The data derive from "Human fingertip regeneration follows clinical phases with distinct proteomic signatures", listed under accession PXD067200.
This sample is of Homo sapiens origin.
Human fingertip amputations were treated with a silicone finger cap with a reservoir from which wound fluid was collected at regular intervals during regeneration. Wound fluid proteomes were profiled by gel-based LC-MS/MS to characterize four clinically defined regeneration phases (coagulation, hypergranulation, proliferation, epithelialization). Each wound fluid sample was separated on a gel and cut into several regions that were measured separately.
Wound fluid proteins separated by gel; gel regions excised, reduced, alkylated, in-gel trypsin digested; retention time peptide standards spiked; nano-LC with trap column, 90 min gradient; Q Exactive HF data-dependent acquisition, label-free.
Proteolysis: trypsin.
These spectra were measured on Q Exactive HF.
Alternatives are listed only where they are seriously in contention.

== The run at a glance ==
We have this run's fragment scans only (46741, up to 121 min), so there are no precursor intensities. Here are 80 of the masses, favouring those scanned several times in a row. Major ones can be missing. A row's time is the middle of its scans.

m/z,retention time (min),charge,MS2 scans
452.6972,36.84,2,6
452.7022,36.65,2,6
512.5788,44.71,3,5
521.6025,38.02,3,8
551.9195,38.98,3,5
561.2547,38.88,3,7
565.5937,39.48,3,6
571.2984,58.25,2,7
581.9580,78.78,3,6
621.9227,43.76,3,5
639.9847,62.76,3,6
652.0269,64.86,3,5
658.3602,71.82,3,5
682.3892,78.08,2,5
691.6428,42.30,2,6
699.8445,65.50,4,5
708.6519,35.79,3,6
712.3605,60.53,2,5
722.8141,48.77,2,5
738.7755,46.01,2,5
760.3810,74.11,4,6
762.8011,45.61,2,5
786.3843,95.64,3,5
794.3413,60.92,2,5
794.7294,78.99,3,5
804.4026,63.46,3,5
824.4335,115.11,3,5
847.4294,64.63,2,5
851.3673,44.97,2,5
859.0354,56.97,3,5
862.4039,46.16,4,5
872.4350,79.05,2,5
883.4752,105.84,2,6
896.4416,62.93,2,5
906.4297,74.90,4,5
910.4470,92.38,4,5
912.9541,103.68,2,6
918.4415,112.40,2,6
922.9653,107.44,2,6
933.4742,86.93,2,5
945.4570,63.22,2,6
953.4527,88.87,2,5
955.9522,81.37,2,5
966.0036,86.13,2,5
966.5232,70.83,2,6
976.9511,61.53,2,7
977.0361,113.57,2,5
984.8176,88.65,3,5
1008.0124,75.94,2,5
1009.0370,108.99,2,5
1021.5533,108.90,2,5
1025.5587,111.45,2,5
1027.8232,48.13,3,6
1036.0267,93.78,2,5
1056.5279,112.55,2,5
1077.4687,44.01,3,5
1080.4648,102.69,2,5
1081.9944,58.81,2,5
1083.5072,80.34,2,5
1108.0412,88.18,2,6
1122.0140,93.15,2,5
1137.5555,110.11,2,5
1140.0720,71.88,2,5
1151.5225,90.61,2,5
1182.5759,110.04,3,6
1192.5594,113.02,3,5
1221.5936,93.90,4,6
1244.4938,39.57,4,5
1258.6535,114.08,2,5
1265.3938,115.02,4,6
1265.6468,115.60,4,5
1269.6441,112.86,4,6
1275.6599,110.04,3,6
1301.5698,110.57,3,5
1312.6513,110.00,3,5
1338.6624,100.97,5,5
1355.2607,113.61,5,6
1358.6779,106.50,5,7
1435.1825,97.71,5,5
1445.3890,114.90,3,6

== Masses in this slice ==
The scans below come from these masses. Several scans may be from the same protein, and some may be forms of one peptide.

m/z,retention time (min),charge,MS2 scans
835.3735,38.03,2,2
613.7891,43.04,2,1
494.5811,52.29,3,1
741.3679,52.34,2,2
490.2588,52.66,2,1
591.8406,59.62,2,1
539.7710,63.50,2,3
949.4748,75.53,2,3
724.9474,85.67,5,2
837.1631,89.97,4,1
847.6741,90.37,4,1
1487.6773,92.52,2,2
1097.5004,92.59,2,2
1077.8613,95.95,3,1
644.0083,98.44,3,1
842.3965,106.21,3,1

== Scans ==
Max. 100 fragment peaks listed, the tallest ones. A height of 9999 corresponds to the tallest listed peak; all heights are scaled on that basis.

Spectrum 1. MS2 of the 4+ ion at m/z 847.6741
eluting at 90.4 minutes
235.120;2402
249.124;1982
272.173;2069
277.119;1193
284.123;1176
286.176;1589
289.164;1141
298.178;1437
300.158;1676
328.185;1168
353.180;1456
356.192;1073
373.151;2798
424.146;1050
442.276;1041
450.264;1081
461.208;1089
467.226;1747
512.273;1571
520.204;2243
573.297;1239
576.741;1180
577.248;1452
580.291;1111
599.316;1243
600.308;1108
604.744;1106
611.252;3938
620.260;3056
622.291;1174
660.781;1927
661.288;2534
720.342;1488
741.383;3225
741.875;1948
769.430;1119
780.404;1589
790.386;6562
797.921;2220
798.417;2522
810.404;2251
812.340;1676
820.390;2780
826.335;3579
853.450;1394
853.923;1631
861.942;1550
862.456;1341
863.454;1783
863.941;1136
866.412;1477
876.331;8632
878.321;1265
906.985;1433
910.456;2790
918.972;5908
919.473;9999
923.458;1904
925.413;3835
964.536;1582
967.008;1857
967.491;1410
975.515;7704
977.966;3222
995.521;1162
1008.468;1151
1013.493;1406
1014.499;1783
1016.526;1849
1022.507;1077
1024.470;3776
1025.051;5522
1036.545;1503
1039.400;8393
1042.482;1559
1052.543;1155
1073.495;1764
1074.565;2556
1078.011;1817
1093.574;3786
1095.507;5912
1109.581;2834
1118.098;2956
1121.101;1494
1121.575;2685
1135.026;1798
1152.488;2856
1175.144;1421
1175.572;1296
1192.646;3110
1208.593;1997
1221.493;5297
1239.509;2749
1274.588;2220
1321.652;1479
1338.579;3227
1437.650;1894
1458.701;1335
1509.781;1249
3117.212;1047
Labelled peaks: 573.297 y5, 798.417 y13(2+), 862.456 y14(2+) +Q, 919.473 y15(2+) +N, 1175.144 y20(2+), 876.331 b7, 1039.400 b8 +Y, 520.204 b8(2+), 1152.488 b9 +L, 576.741 b9(2+), 1239.509 b10 +S, 620.260 b10(2+), 1338.579 b11 +V, 1437.650 b12 +V, 1093.574 y9-NH3, 853.450 y14-H2O(2+), 967.008 y16-H2O(2+), 1221.493 b10-H2O, 611.252 b10-H2O(2+), 660.781 b11-H2O(2+), 661.288 b11-NH3(2+), 1024.470 b17-H2O(2+), 286.176 internal SVV, 356.192 internal LNQ
Shortlist:
* RM[Oxidation]PC[Carbamidomethyl]AEDYLSVVLNQLC[Carbamidomethyl]VLHEK[Trimethyl]TPVSDR [0.35]
From: Albumin (ALB, P02768), if the peptide is right

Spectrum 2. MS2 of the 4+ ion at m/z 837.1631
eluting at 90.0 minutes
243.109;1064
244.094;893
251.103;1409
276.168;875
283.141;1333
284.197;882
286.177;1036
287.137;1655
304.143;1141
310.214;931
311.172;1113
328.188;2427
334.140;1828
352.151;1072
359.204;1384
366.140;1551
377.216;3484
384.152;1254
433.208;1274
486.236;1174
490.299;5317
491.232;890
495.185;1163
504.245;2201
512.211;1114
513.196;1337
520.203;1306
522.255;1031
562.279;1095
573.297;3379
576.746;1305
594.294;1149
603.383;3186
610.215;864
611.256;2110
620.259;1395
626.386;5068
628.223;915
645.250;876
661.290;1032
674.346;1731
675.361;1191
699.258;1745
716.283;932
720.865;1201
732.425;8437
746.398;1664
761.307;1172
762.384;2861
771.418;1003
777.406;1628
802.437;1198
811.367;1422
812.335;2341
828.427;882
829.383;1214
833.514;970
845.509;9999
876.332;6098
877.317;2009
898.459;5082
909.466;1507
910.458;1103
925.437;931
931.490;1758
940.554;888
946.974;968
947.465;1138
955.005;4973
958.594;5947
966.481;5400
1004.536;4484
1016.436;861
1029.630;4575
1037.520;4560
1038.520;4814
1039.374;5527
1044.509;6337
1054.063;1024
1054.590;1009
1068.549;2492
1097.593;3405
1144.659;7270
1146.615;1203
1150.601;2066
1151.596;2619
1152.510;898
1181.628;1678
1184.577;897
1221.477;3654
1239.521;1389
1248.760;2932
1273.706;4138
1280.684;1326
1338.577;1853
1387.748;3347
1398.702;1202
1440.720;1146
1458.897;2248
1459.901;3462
Labelled peaks: 573.297 y5, 674.346 y6 +T, 802.437 y7 +K, 931.490 y8 +E, 311.172 y8(3+), 1068.549 y9 +H, 1181.628 y10 +L, 1280.684 y11 +V, 1440.720 y12 +C[Carbamidomethyl], 720.865 y12(2+), 777.406 y13(2+) +L, 898.459 y15(2+) +NQ, 955.005 y16(2+) +L, 1004.536 y17(2+) +V, 1054.063 y18(2+) +V, 1097.593 y19(2+) +S, 304.143 b2 +RM[Oxidation], 761.307 b6, 876.332 b7 +D, 520.203 b8(2+) +Y, 576.746 b9(2+) +L, 1239.521 b10 +S, 620.259 b10(2+), 1338.577 b11 +V, 812.335 b7-CH4SO, 611.256 b10-H2O(2+), 661.290 b11-NH3(2+), 286.177 internal SVV
Shortlist:
* RM[Oxidation]PC[Carbamidomethyl]AEDYLSVVLNQLC[Carbamidomethyl]VLHEKTPVSDR [0.99]
From: Albumin (ALB, P02768)
Looks chimeric with: GAGTNEDALIEILTTR (2+), giving 276.168 y2, 287.137 b4, 377.216 y3, 490.299 y4, 603.383 y5, 645.250 b7, 716.283 b8, 732.425 y6, 845.509 y7, 958.594 y8, 1029.630 y9, 1144.659 y10, 1184.577 b12, 1273.706 y11, 1387.748 y12, 1398.702 b14

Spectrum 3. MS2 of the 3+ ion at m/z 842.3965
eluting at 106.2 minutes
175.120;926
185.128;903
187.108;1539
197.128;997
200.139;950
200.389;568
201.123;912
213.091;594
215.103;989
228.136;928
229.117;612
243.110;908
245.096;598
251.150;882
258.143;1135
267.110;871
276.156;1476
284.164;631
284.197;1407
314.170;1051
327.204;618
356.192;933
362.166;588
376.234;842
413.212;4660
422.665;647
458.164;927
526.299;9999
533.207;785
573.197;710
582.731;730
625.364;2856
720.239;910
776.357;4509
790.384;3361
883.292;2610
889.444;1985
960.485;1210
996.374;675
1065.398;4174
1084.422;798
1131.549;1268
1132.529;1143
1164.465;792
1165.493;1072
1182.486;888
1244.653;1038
Labelled peaks: 276.156 y2 +EK, 413.212 y3 +H, 526.299 y4 +L, 625.364 y5 +V, 776.357 y6 +C[Trioxidation], 889.444 y7 +L, 1131.549 y9 +NQ, 1244.653 y10 +L, 245.096 b2 +M[Oxidation]P, 720.239 b6, 883.292 b7 +Y, 996.374 b8 +L, 1182.486 b10 +SV, 258.143 y2-H2O, 1132.529 y19-NH3(2+), 1065.398 b9-H2O, 1164.465 b10-H2O, 187.108 internal SV, 200.139 internal LN-CO, 201.123 internal LS, 228.136 internal LN, 243.110 internal NQ, 251.150 internal LH, 267.110 internal HE, 327.204 internal VLN, 356.192 internal LNQ, 573.197 internal PC[Carbamidomethyl]AED
Shortlist:
* M[Oxidation]PC[Carbamidomethyl]AEDYLSVVLNQLC[Trioxidation]VLHEK [0.85]
From: Albumin (ALB, P02768)

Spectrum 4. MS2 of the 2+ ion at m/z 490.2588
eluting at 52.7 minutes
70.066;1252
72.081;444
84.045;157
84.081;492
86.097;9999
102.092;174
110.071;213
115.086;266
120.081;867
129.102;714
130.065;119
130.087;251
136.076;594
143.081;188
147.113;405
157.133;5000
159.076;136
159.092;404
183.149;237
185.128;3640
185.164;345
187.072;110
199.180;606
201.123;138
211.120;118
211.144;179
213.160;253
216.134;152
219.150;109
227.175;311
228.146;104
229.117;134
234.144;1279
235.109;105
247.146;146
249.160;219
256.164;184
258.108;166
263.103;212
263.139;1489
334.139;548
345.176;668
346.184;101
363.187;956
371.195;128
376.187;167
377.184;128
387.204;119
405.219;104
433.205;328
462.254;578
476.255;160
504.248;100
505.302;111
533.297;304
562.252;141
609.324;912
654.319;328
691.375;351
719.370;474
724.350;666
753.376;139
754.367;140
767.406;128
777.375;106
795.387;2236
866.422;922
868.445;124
Labelled peaks: 147.113 y1 +K, 234.144 y2 +S, 363.187 y3 +E, 462.254 y4 +V, 609.324 y5 +F, 724.350 y6 +D, 795.387 y7 +A, 866.422 y8 +A, 185.128 b2 +LA, 256.164 b3 +A, 371.195 b4 +D, 129.102 y1-H2O, 130.087 y1-NH3, 216.134 y2-H2O, 345.176 y3-H2O, 777.375 y7-H2O, 157.133 a2, 115.086 internal AA-CO, 143.081 internal AA, 159.076 internal AD-CO, 187.072 internal AD, 201.123 internal VE-CO, 219.150 internal FV-CO, 229.117 internal VE, 235.109 internal DF-CO, 247.146 internal FV, 258.108 internal AAD, 263.103 internal DF, 334.139 internal ADF, 376.187 internal FVE, 433.205 internal ADFV, 72.081 imm. V, 84.045 imm. E-H2O, 84.081 imm. K-NH3, 86.097 imm. L/I, 120.081 imm. F
Shortlist:
* LAADFVESK [0.99]
From: Albumin (ALB, P02768)

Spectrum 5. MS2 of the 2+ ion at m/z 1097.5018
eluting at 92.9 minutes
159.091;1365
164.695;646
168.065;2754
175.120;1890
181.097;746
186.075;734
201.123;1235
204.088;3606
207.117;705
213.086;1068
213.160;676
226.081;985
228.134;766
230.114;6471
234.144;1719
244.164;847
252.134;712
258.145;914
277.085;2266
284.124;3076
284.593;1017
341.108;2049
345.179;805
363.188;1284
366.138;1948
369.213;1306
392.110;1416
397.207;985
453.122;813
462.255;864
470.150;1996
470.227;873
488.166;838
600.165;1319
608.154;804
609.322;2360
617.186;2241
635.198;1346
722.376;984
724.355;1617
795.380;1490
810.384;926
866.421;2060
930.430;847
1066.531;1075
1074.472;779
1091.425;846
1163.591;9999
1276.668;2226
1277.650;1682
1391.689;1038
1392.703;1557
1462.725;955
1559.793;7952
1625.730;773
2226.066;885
Compared with scan 4, the neutral mass is about 1214.49 Da heavier. Shared peaks include scan 4's y2, y3, y4, y5, y6, y7 and y8.
Labelled peaks: 234.144 y2 +SK, 363.188 y3 +E, 462.255 y4 +V, 609.322 y5 +F, 724.355 y6 +D, 795.380 y7 +A, 866.421 y8 +A, 1066.531 y10 +SL, 1163.591 y11 +P, 1276.668 y12 +L, 1391.689 y13 +D, 1462.725 y14 +A, 1559.793 y15 +P, 488.166 b4, 635.198 b5 +M[Oxidation], 345.179 y3-H2O, 226.081 b2-H2O, 341.108 b3-H2O, 470.150 b4-H2O, 617.186 b5-H2O, 201.123 internal SL, 277.085 internal EM[Oxidation], 284.124 internal PAD, 369.213 internal PSLA, 392.110 internal DEM[Oxidation], 397.207 internal PADL, 1392.703 y13 13C
Shortlist:
* ENDEM[Oxidation]PADLPSLAADFVESK [0.99]
From: Albumin (ALB, P02768)

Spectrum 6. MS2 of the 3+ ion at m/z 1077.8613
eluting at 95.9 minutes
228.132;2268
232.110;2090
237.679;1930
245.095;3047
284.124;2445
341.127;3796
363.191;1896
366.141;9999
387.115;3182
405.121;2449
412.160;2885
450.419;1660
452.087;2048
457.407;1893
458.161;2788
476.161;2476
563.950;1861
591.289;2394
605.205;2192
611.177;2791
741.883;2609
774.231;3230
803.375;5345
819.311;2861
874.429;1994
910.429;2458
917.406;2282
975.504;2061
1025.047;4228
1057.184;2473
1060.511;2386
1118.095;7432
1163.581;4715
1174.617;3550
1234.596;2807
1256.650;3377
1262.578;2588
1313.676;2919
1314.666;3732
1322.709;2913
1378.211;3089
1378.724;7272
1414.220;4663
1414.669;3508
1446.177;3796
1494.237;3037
Labelled peaks: no assignments
Shortlist: no reliable match

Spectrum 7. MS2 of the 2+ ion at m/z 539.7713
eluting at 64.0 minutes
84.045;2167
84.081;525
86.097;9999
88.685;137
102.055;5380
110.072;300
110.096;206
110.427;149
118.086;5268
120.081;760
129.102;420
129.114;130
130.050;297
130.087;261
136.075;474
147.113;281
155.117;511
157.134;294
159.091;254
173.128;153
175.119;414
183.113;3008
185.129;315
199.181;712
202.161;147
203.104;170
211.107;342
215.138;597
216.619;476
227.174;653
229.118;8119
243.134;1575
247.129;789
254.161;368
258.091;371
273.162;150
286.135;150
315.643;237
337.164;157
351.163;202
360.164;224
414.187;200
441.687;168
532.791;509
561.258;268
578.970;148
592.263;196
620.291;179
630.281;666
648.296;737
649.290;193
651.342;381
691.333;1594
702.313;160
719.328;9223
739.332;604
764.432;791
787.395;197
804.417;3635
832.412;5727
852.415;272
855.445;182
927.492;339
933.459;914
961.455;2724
Labelled peaks: 118.086 y1 +V, 247.129 y2 +E, 254.161 b2 +RP, 414.187 b3 +C[Carbamidomethyl], 561.258 b4 +F, 648.296 b5 +S, 719.328 b6 +A, 360.164 b6(2+), 832.412 b7 +L, 961.455 b8 +E, 229.118 y2-H2O, 630.281 b5-H2O, 315.643 b5-H2O(2+), 351.163 b6-H2O(2+), 129.114 a1, 691.333 a6, 804.417 a7, 933.459 a8, 157.134 internal AL-CO, 185.129 internal AL, 215.138 internal LE-CO, 243.134 internal LE, 258.091 internal PC[Carbamidomethyl], 84.045 imm. E-H2O, 86.097 imm. L/I, 102.055 imm. E, 120.081 imm. F
Shortlist:
* RPC[Carbamidomethyl]FSALEV [0.99]
From: Albumin (ALB, P02768)

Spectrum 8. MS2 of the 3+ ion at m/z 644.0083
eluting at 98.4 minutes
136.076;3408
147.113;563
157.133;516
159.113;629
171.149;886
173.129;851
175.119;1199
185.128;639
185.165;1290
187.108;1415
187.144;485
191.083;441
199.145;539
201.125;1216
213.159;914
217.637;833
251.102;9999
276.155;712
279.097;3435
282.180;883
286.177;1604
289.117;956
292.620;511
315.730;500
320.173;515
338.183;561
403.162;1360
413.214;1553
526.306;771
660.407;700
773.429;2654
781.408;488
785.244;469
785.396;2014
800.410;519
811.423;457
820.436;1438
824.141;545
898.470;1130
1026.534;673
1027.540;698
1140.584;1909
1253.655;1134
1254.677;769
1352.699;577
Against scan 3, the neutral mass is about 595.16 Da lighter. Shared peaks include scan 3's y2, y3 and y4.
Labelled peaks: 147.113 y1 +K, 276.155 y2 +E, 413.214 y3 +H, 526.306 y4 +L, 785.396 y6 +C[Carbamidomethyl]V, 898.470 y7 +L, 1026.534 y8 +Q, 1140.584 y9 +N, 1253.655 y10 +L, 279.097 b2 +DY, 251.102 a2, 159.113 internal SV-CO, 171.149 internal VV-CO, 173.129 internal LS-CO, 185.165 internal VL-CO, 187.108 internal SV, 199.145 internal VV, 201.125 internal LS, 213.159 internal VL, 286.177 internal SVV, 136.076 imm. Y, 1027.540 y8 13C
Shortlist:
* DYLSVVLNQLC[Carbamidomethyl]VLHEK [0.99]
From: Albumin (ALB, P02768)

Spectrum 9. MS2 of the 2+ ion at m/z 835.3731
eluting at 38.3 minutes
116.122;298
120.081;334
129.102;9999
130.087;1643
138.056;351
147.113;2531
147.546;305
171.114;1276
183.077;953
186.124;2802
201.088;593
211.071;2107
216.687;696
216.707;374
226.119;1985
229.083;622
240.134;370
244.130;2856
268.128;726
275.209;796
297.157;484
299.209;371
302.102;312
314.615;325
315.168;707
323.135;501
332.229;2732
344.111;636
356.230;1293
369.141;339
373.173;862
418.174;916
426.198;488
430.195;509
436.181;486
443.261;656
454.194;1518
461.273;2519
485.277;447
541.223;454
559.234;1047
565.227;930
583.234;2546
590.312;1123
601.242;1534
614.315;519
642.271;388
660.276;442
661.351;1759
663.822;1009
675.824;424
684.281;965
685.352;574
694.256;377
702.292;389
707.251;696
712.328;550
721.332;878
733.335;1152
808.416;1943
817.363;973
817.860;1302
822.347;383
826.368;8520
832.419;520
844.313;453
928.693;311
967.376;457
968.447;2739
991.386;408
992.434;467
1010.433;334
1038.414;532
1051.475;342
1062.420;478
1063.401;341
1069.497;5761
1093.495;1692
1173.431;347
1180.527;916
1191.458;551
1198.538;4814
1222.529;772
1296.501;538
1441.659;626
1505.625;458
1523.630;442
Labelled peaks: 147.113 y1 +K, 275.209 y2 +K, 332.229 y3 +G, 461.273 y4 +E, 590.312 y5 +E, 661.351 y6 +A, 808.416 y7 +F, 968.447 y8 +C[Carbamidomethyl], 1069.497 y9 +T, 1198.538 y10 +E, 663.822 y11(2+) +K, 1441.659 y12 +D, 721.332 y12(2+), 229.083 b2 +[Acetyl]-AD, 344.111 b3 +D, 601.242 b5 +KE, 702.292 b6 +T, 1523.630 b13, 129.102 y1-H2O, 130.087 y1-NH3, 443.261 y4-H2O, 1051.475 y9-H2O, 1180.527 y10-H2O, 712.328 y12-H2O(2+), 211.071 b2-H2O, 454.194 b4-H2O, 583.234 b5-H2O, 684.281 b6-H2O, 844.313 b7-H2O, 991.386 b8-H2O, 1062.420 b9-H2O, 1063.401 b9-NH3, 1191.458 b10-H2O, 1505.625 b13-H2O, 201.088 a2, 826.368 prec-H2O(2+), 186.124 internal GK, 244.130 internal DK, 297.157 internal EGK-H2O, 315.168 internal EGK, 373.173 internal DKE, 120.081 imm. F
Shortlist:
* [Acetyl]-ADDKETC[Carbamidomethyl]FAEEGKK [0.90]
From: Albumin (ALB, P02768)

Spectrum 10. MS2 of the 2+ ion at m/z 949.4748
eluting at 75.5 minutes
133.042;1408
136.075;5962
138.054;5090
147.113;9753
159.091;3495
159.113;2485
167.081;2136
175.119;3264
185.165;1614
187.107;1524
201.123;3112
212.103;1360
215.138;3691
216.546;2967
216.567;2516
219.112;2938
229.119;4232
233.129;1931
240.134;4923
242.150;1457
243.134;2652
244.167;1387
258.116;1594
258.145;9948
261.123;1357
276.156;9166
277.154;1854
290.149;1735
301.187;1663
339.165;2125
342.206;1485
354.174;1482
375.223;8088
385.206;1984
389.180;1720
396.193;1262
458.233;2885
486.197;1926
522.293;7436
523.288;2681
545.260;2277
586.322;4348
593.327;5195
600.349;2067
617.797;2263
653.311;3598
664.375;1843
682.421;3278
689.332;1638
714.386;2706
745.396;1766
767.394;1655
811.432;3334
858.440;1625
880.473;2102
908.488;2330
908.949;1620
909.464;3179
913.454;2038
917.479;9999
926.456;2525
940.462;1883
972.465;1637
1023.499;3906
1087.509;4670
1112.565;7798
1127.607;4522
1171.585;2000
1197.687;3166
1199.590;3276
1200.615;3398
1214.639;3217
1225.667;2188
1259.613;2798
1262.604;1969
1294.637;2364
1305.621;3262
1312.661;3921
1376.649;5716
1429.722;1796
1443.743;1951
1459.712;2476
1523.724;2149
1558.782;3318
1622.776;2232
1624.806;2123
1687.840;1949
Labelled peaks: 147.113 y1 +K, 276.156 y2 +E, 375.223 y3 +V, 522.293 y4 +F, 593.327 y5 +A, 664.375 y6 +A, 811.432 y7 +F, 926.456 y8 +D, 972.465 b8, 1087.509 b9 +D, 617.797 b10(2+) +F, 1305.621 b11 +A, 653.311 b11(2+), 1376.649 b12 +A, 1523.724 b13 +F, 1622.776 b14 +V, 258.145 y2-H2O, 1023.499 y9-H2O, 940.462 prec-H2O(2+), 290.149 internal FAA
Shortlist:
* EQLKAVM[Carbamidomethyl]DDFAAFVEK [0.50]
* EQLK[Carbamidomethyl]AVMDDFAAFVEK [0.15]
The fragments leave the site open.
From: Albumin (ALB, P02768), if the peptide is right

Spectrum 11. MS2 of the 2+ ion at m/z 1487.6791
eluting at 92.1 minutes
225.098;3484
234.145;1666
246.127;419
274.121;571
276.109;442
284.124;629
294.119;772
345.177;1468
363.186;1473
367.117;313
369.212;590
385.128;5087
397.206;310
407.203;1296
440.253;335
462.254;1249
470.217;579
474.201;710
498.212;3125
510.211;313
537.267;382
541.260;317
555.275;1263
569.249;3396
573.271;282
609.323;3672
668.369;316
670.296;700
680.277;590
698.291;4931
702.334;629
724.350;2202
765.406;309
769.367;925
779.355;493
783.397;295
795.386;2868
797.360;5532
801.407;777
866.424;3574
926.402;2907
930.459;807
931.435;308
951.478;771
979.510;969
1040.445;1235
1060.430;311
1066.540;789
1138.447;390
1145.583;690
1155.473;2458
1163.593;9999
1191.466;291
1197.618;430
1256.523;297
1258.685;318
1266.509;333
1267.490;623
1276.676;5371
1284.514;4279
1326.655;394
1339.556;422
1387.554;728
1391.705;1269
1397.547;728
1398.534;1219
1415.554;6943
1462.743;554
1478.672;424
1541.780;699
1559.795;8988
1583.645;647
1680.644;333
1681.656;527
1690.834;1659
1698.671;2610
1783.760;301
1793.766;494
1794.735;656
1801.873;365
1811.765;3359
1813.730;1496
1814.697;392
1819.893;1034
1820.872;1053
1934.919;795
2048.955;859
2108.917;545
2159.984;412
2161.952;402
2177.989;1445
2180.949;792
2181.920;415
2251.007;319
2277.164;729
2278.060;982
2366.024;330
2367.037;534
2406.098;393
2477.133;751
Against scan 4, this peptide measures about 1994.84 Da heavier. Shared peaks include that scan's y2, y3, y4, y5, y6, y7 and y8. Moved by the same mass: that scan's b3 to 2251.007 (b21 here), b4 to 2366.024 (b22 here).
Labelled peaks: 234.145 y2 +SK, 363.186 y3 +E, 462.254 y4 +V, 609.323 y5 +F, 724.350 y6 +D, 795.386 y7 +A, 866.424 y8 +A, 979.510 y9 +L, 1066.540 y10 +S, 1163.593 y11 +P, 1276.676 y12 +L, 1391.705 y13 +D, 1462.743 y14 +A, 1559.795 y15 +P, 1690.834 y16 +M, 1934.919 y18 +DE, 2048.955 y19 +N, 2177.989 y20 +E, 2406.098 y22 +EV, 2477.133 y23 +A, 225.098 b2 +SH, 385.128 b3 +C[Carbamidomethyl], 498.212 b4 +I, 569.249 b5 +A, 698.291 b6 +E, 797.360 b7 +V, 926.402 b8 +E, 1040.445 b9 +N, 1155.473 b10 +D, 1284.514 b11 +E, 1415.554 b12 +M, 1583.645 b14 +PA, 1698.671 b15 +D, 1811.765 b16 +L, 2108.917 b19 +PSL, 2251.007 b21 +AA, 2366.024 b22 +D, 345.177 y3-H2O, 1145.583 y11-H2O, 1541.780 y15-H2O, 1801.873 y17-H2O, 2159.984 y20-H2O, 367.117 b3-H2O, 680.277 b6-H2O, 779.355 b7-H2O, 1138.447 b10-NH3, 1266.509 b11-H2O, 1267.490 b11-NH3, 1397.547 b12-H2O, 1398.534 b12-NH3, 1681.656 b15-NH3, 1794.735 b16-NH3, 2161.952 b20-H2O, 470.217 a4, 670.296 a6, 769.367 a7, 1256.523 a11, 1387.554 a12, 1783.760 a16, 1478.672 prec-H2O(2+), 246.127 internal C[Carbamidomethyl]I-CO, 274.121 internal C[Carbamidomethyl]I, 284.124 internal PAD, 369.212 internal PSLA, 397.206 internal PADL, 440.253 internal PSLAA, 474.201 internal C[Carbamidomethyl]IAE, 555.275 internal PSLAAD, 2367.037 b22 13C
Shortlist:
* SHC[Carbamidomethyl]IAEVENDEMPADLPSLAADFVESK [0.99]
From: Albumin (ALB, P02768)

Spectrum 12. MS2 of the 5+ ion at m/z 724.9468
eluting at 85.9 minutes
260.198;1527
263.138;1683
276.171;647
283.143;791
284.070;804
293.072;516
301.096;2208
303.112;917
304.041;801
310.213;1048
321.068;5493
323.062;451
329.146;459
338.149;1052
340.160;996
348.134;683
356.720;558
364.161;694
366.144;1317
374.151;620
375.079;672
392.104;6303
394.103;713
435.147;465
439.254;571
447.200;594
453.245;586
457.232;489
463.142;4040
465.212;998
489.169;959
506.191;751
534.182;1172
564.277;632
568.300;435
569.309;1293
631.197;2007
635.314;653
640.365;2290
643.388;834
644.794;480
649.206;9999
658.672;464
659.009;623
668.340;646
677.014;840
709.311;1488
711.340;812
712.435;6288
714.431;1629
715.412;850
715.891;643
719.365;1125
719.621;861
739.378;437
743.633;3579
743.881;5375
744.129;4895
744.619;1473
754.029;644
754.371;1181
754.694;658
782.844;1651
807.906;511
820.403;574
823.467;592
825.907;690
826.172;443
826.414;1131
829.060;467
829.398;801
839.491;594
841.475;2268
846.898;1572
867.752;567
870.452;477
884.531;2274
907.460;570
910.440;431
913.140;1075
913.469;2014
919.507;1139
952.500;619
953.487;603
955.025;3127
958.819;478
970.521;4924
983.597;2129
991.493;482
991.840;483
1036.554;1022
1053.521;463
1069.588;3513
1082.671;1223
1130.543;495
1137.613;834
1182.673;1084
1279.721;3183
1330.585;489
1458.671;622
Labelled peaks: 260.198 y2 +IK, 712.435 y6, 356.720 y6(2+), 841.475 y7 +E, 970.521 y8 +E, 1069.588 y9 +V, 1182.673 y10 +L, 1279.721 y11 +P, 640.365 y11(2+), 870.452 y21(3+), 913.469 y22(3+) +E, 991.493 y24(3+) +PH, 1053.521 y26(3+) +AD, 321.068 b2 +C[Carbamidomethyl]C[Carbamidomethyl], 392.104 b3 +A, 463.142 b4 +A, 534.182 b5 +A, 649.206 b6 +D, 823.467 y7-H2O, 952.500 y8-H2O, 953.487 y8-NH3, 631.197 b6-H2O, 293.072 a2, 435.147 a4, 303.112 internal C[Carbamidomethyl]AA, 310.213 internal PLV, 329.146 internal AAAD, 340.160 internal PQN, 364.161 internal PHE, 374.151 internal C[Carbamidomethyl]AAA, 439.254 internal PLVE, 453.245 internal PQNL, 568.300 internal PLVEE
Shortlist:
* C[Carbamidomethyl]C[Carbamidomethyl]AAADPHEC[Carbamidomethyl]YAKVFDEFK[Acetyl]PLVEEPQNLIK [0.20]
* C[Carbamidomethyl]C[Carbamidomethyl]AAADPHEC[Carbamidomethyl]YAK[Acetyl]VFDEFKPLVEEPQNLIK [0.15]
The fragments leave the site open.
From: Albumin (ALB, P02768), if the peptide is right

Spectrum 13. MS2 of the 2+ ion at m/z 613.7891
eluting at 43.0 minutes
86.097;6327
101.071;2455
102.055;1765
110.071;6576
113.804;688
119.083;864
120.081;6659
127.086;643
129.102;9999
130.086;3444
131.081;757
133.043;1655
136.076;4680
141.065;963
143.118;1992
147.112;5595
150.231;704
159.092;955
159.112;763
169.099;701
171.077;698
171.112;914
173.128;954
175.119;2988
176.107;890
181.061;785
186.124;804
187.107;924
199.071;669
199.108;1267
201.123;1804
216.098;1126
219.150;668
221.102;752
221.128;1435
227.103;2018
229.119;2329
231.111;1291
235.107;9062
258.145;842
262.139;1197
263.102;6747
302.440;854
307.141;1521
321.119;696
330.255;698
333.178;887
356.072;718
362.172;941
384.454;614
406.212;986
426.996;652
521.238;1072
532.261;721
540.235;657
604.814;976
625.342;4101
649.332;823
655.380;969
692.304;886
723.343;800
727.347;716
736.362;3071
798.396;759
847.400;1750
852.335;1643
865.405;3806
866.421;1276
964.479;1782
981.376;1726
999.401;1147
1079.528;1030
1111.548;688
Labelled peaks: 147.112 y1 +K, 307.141 y2 +C[Carbamidomethyl], 406.212 y3 +V, 521.238 y4 +D, 649.332 y5 +K, 736.362 y6 +S, 865.405 y7 +E, 964.479 y8 +V, 1111.548 y9 +F, 263.102 b2 +DF, 362.172 b3 +V, 129.102 y1-H2O, 130.086 y1-NH3, 847.400 y7-H2O, 235.107 a2, 102.055 imm. E, 120.081 imm. F, 133.043 imm. C(cam)
Shortlist:
* DFVESKDVC[Carbamidomethyl]K [0.99]
From: Albumin (ALB, P02768)

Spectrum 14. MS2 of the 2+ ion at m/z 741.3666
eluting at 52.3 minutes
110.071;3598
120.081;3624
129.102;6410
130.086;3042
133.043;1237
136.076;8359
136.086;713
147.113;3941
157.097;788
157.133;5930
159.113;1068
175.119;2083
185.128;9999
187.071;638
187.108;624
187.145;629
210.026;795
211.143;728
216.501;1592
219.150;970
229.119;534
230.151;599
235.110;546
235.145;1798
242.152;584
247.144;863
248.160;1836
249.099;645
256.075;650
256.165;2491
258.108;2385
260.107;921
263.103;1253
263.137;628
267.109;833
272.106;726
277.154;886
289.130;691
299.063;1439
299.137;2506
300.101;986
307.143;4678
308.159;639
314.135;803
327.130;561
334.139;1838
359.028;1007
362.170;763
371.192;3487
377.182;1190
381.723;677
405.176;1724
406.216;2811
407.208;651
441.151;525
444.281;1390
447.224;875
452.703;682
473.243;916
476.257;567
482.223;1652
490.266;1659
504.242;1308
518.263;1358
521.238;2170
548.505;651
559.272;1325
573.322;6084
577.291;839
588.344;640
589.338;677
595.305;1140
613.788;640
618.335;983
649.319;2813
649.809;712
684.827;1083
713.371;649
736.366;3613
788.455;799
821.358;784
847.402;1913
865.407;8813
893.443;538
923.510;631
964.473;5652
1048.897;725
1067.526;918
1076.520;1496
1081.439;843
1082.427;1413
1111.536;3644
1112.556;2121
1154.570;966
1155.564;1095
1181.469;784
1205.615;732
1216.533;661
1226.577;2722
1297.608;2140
Against scan 13, this peptide measures about 255.15 Da heavier. Shared peaks include scan 13's y1, y2, y3, y4, y6, y7, y8 and y9. Shifted by that mass: that scan's b2 to 518.263 (b5 here).
Labelled peaks: 147.113 y1 +K, 307.143 y2 +C[Carbamidomethyl], 406.216 y3 +V, 521.238 y4 +D, 736.366 y6 +SK, 865.407 y7 +E, 964.473 y8 +V, 1111.536 y9 +F, 1226.577 y10 +D, 613.788 y10(2+), 1297.608 y11 +A, 684.827 y12(2+) +A, 185.128 b2 +LA, 256.165 b3 +A, 371.192 b4 +D, 518.263 b5 +F, 1076.520 b10, 129.102 y1-H2O, 130.086 y1-NH3, 847.402 y7-H2O, 157.133 a2, 490.266 a5, 187.071 internal AD, 219.150 internal FV-CO, 229.119 internal VE, 235.110 internal DF-CO, 247.144 internal FV, 258.108 internal AAD, 260.107 internal VC[Carbamidomethyl], 263.103 internal DF, 334.139 internal ADF, 362.170 internal DFV, 405.176 internal AADF, 120.081 imm. F, 133.043 imm. C(cam)
Shortlist:
* LAADFVESKDVC[Carbamidomethyl]K [0.99]
From: Albumin (ALB, P02768)

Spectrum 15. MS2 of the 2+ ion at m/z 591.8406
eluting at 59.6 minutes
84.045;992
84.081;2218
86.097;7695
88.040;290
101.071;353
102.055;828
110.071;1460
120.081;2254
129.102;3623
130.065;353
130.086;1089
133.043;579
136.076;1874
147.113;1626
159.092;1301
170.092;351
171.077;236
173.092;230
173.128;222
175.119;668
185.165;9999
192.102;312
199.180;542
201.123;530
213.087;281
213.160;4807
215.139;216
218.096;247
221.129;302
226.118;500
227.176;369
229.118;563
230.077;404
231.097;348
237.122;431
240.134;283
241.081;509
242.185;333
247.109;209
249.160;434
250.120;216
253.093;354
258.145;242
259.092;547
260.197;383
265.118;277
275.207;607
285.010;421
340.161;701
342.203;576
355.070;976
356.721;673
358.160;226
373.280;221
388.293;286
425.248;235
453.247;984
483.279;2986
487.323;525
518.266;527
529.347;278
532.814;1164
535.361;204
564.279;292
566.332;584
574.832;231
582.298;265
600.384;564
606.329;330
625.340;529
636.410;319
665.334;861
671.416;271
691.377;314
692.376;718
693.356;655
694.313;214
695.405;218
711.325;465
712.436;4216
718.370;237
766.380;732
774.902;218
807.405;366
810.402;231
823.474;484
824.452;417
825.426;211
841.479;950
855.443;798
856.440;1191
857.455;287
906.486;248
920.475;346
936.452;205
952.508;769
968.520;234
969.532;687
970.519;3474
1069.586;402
Labelled peaks: 147.113 y1 +K, 260.197 y2 +I, 373.280 y3 +L, 487.323 y4 +N, 712.436 y6 +PQ, 356.721 y6(2+), 841.479 y7 +E, 970.519 y8 +E, 1069.586 y9 +V, 213.160 b2 +LV, 342.203 b3 +E, 810.402 b7, 129.102 y1-H2O, 130.086 y1-NH3, 242.185 y2-H2O, 695.405 y6-NH3, 823.474 y7-H2O, 824.452 y7-NH3, 952.508 y8-H2O, 185.165 a2, 199.180 internal LI-CO, 201.123 internal VE-CO, 226.118 internal PQ, 227.176 internal LI, 229.118 internal VE, 231.097 internal EE-CO, 241.081 internal EE-H2O, 259.092 internal EE, 340.161 internal PQN, 358.160 internal VEE, 453.247 internal PQNL, 566.332 internal PQNLI, 84.045 imm. E-H2O, 84.081 imm. K-NH3, 86.097 imm. L/I, 101.071 imm. Q, 102.055 imm. E
Shortlist:
* LVEEPQNLIK [0.99]
From: Albumin (ALB, P02768)

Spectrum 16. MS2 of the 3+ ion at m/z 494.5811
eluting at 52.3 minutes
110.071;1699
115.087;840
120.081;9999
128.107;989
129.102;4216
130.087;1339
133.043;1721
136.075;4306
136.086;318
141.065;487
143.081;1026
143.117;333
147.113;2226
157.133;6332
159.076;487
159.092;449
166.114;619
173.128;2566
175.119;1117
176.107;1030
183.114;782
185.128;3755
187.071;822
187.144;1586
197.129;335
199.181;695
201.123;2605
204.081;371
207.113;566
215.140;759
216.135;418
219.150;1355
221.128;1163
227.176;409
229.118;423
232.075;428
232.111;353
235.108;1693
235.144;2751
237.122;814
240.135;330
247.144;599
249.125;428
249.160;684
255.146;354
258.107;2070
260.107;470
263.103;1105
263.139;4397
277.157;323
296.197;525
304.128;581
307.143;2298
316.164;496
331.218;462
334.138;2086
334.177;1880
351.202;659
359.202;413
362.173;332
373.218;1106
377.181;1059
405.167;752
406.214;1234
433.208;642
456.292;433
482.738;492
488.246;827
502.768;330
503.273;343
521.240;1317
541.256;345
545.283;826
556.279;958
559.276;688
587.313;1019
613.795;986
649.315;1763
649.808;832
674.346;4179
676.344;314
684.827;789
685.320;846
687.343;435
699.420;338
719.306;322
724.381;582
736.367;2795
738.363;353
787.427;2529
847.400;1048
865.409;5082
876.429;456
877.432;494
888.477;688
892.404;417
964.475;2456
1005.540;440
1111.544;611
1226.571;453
The same neutral mass as scan 14, in a different charge state and at about the same time. Shared peaks include that scan's y4, y6, y7, y8, y9, y10, y10(2+) and y12(2+).
Labelled peaks: 147.113 y1 +K, 307.143 y2 +C[Carbamidomethyl], 406.214 y3 +V, 521.240 y4 +D, 736.367 y6 +SK, 865.409 y7 +E, 433.208 y7(2+), 964.475 y8 +V, 482.738 y8(2+), 1111.544 y9 +F, 556.279 y9(2+), 1226.571 y10 +D, 613.795 y10(2+), 649.315 y11(2+) +A, 684.827 y12(2+) +A, 185.128 b2 +LA, 129.102 y1-H2O, 130.087 y1-NH3, 316.164 y5-H2O(2+), 847.400 y7-H2O, 157.133 a2, 258.107 internal AAD, 334.138 internal ADF, 362.173 internal DFV, 120.081 imm. F, 133.043 imm. C(cam)
Shortlist:
* LAADFVESKDVC[Carbamidomethyl]K [0.99]
From: Albumin (ALB, P02768)

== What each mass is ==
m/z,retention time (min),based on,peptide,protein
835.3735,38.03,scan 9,[Acetyl]-ADDKETC[Carbamidomethyl]FAEEGKK,ALB
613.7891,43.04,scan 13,DFVESKDVC[Carbamidomethyl]K,ALB
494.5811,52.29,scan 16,LAADFVESKDVC[Carbamidomethyl]K,ALB
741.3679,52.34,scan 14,LAADFVESKDVC[Carbamidomethyl]K,ALB
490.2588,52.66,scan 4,LAADFVESK,ALB
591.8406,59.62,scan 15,LVEEPQNLIK,ALB
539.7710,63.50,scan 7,RPC[Carbamidomethyl]FSALEV,ALB
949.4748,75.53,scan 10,EQLKAVM[Carbamidomethyl]DDFAAFVEK (uncertain),"ALB, if the peptide is right"
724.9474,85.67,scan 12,C[Carbamidomethyl]C[Carbamidomethyl]AAADPHEC[Carbamidomethyl]YAKVFDEFK[Acetyl]PLVEEPQNLIK (only a guess),"ALB, if the peptide is right"
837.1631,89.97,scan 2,RM[Oxidation]PC[Carbamidomethyl]AEDYLSVVLNQLC[Carbamidomethyl]VLHEKTPVSDR,ALB
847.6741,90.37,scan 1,RM[Oxidation]PC[Carbamidomethyl]AEDYLSVVLNQLC[Carbamidomethyl]VLHEK[Trimethyl]TPVSDR (only a guess),"ALB, if the peptide is right"
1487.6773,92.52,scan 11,SHC[Carbamidomethyl]IAEVENDEMPADLPSLAADFVESK,ALB
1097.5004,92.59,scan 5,ENDEM[Oxidation]PADLPSLAADFVESK,ALB
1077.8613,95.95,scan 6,unlabelled,-
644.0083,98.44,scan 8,DYLSVVLNQLC[Carbamidomethyl]VLHEK,ALB
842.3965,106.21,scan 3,M[Oxidation]PC[Carbamidomethyl]AEDYLSVVLNQLC[Trioxidation]VLHEK,ALB

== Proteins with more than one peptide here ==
- Scans 2, 3, 4, 5, 7, 8, 9, 11, 13, 14, 15 and 16: 11 peptides of Albumin (ALB, P02768). These scans cover residues 311-341, 404-413, 469-496, 509-517 and 585-598 of its 609 residues. Scans 1, 10 and 12 may belong here too.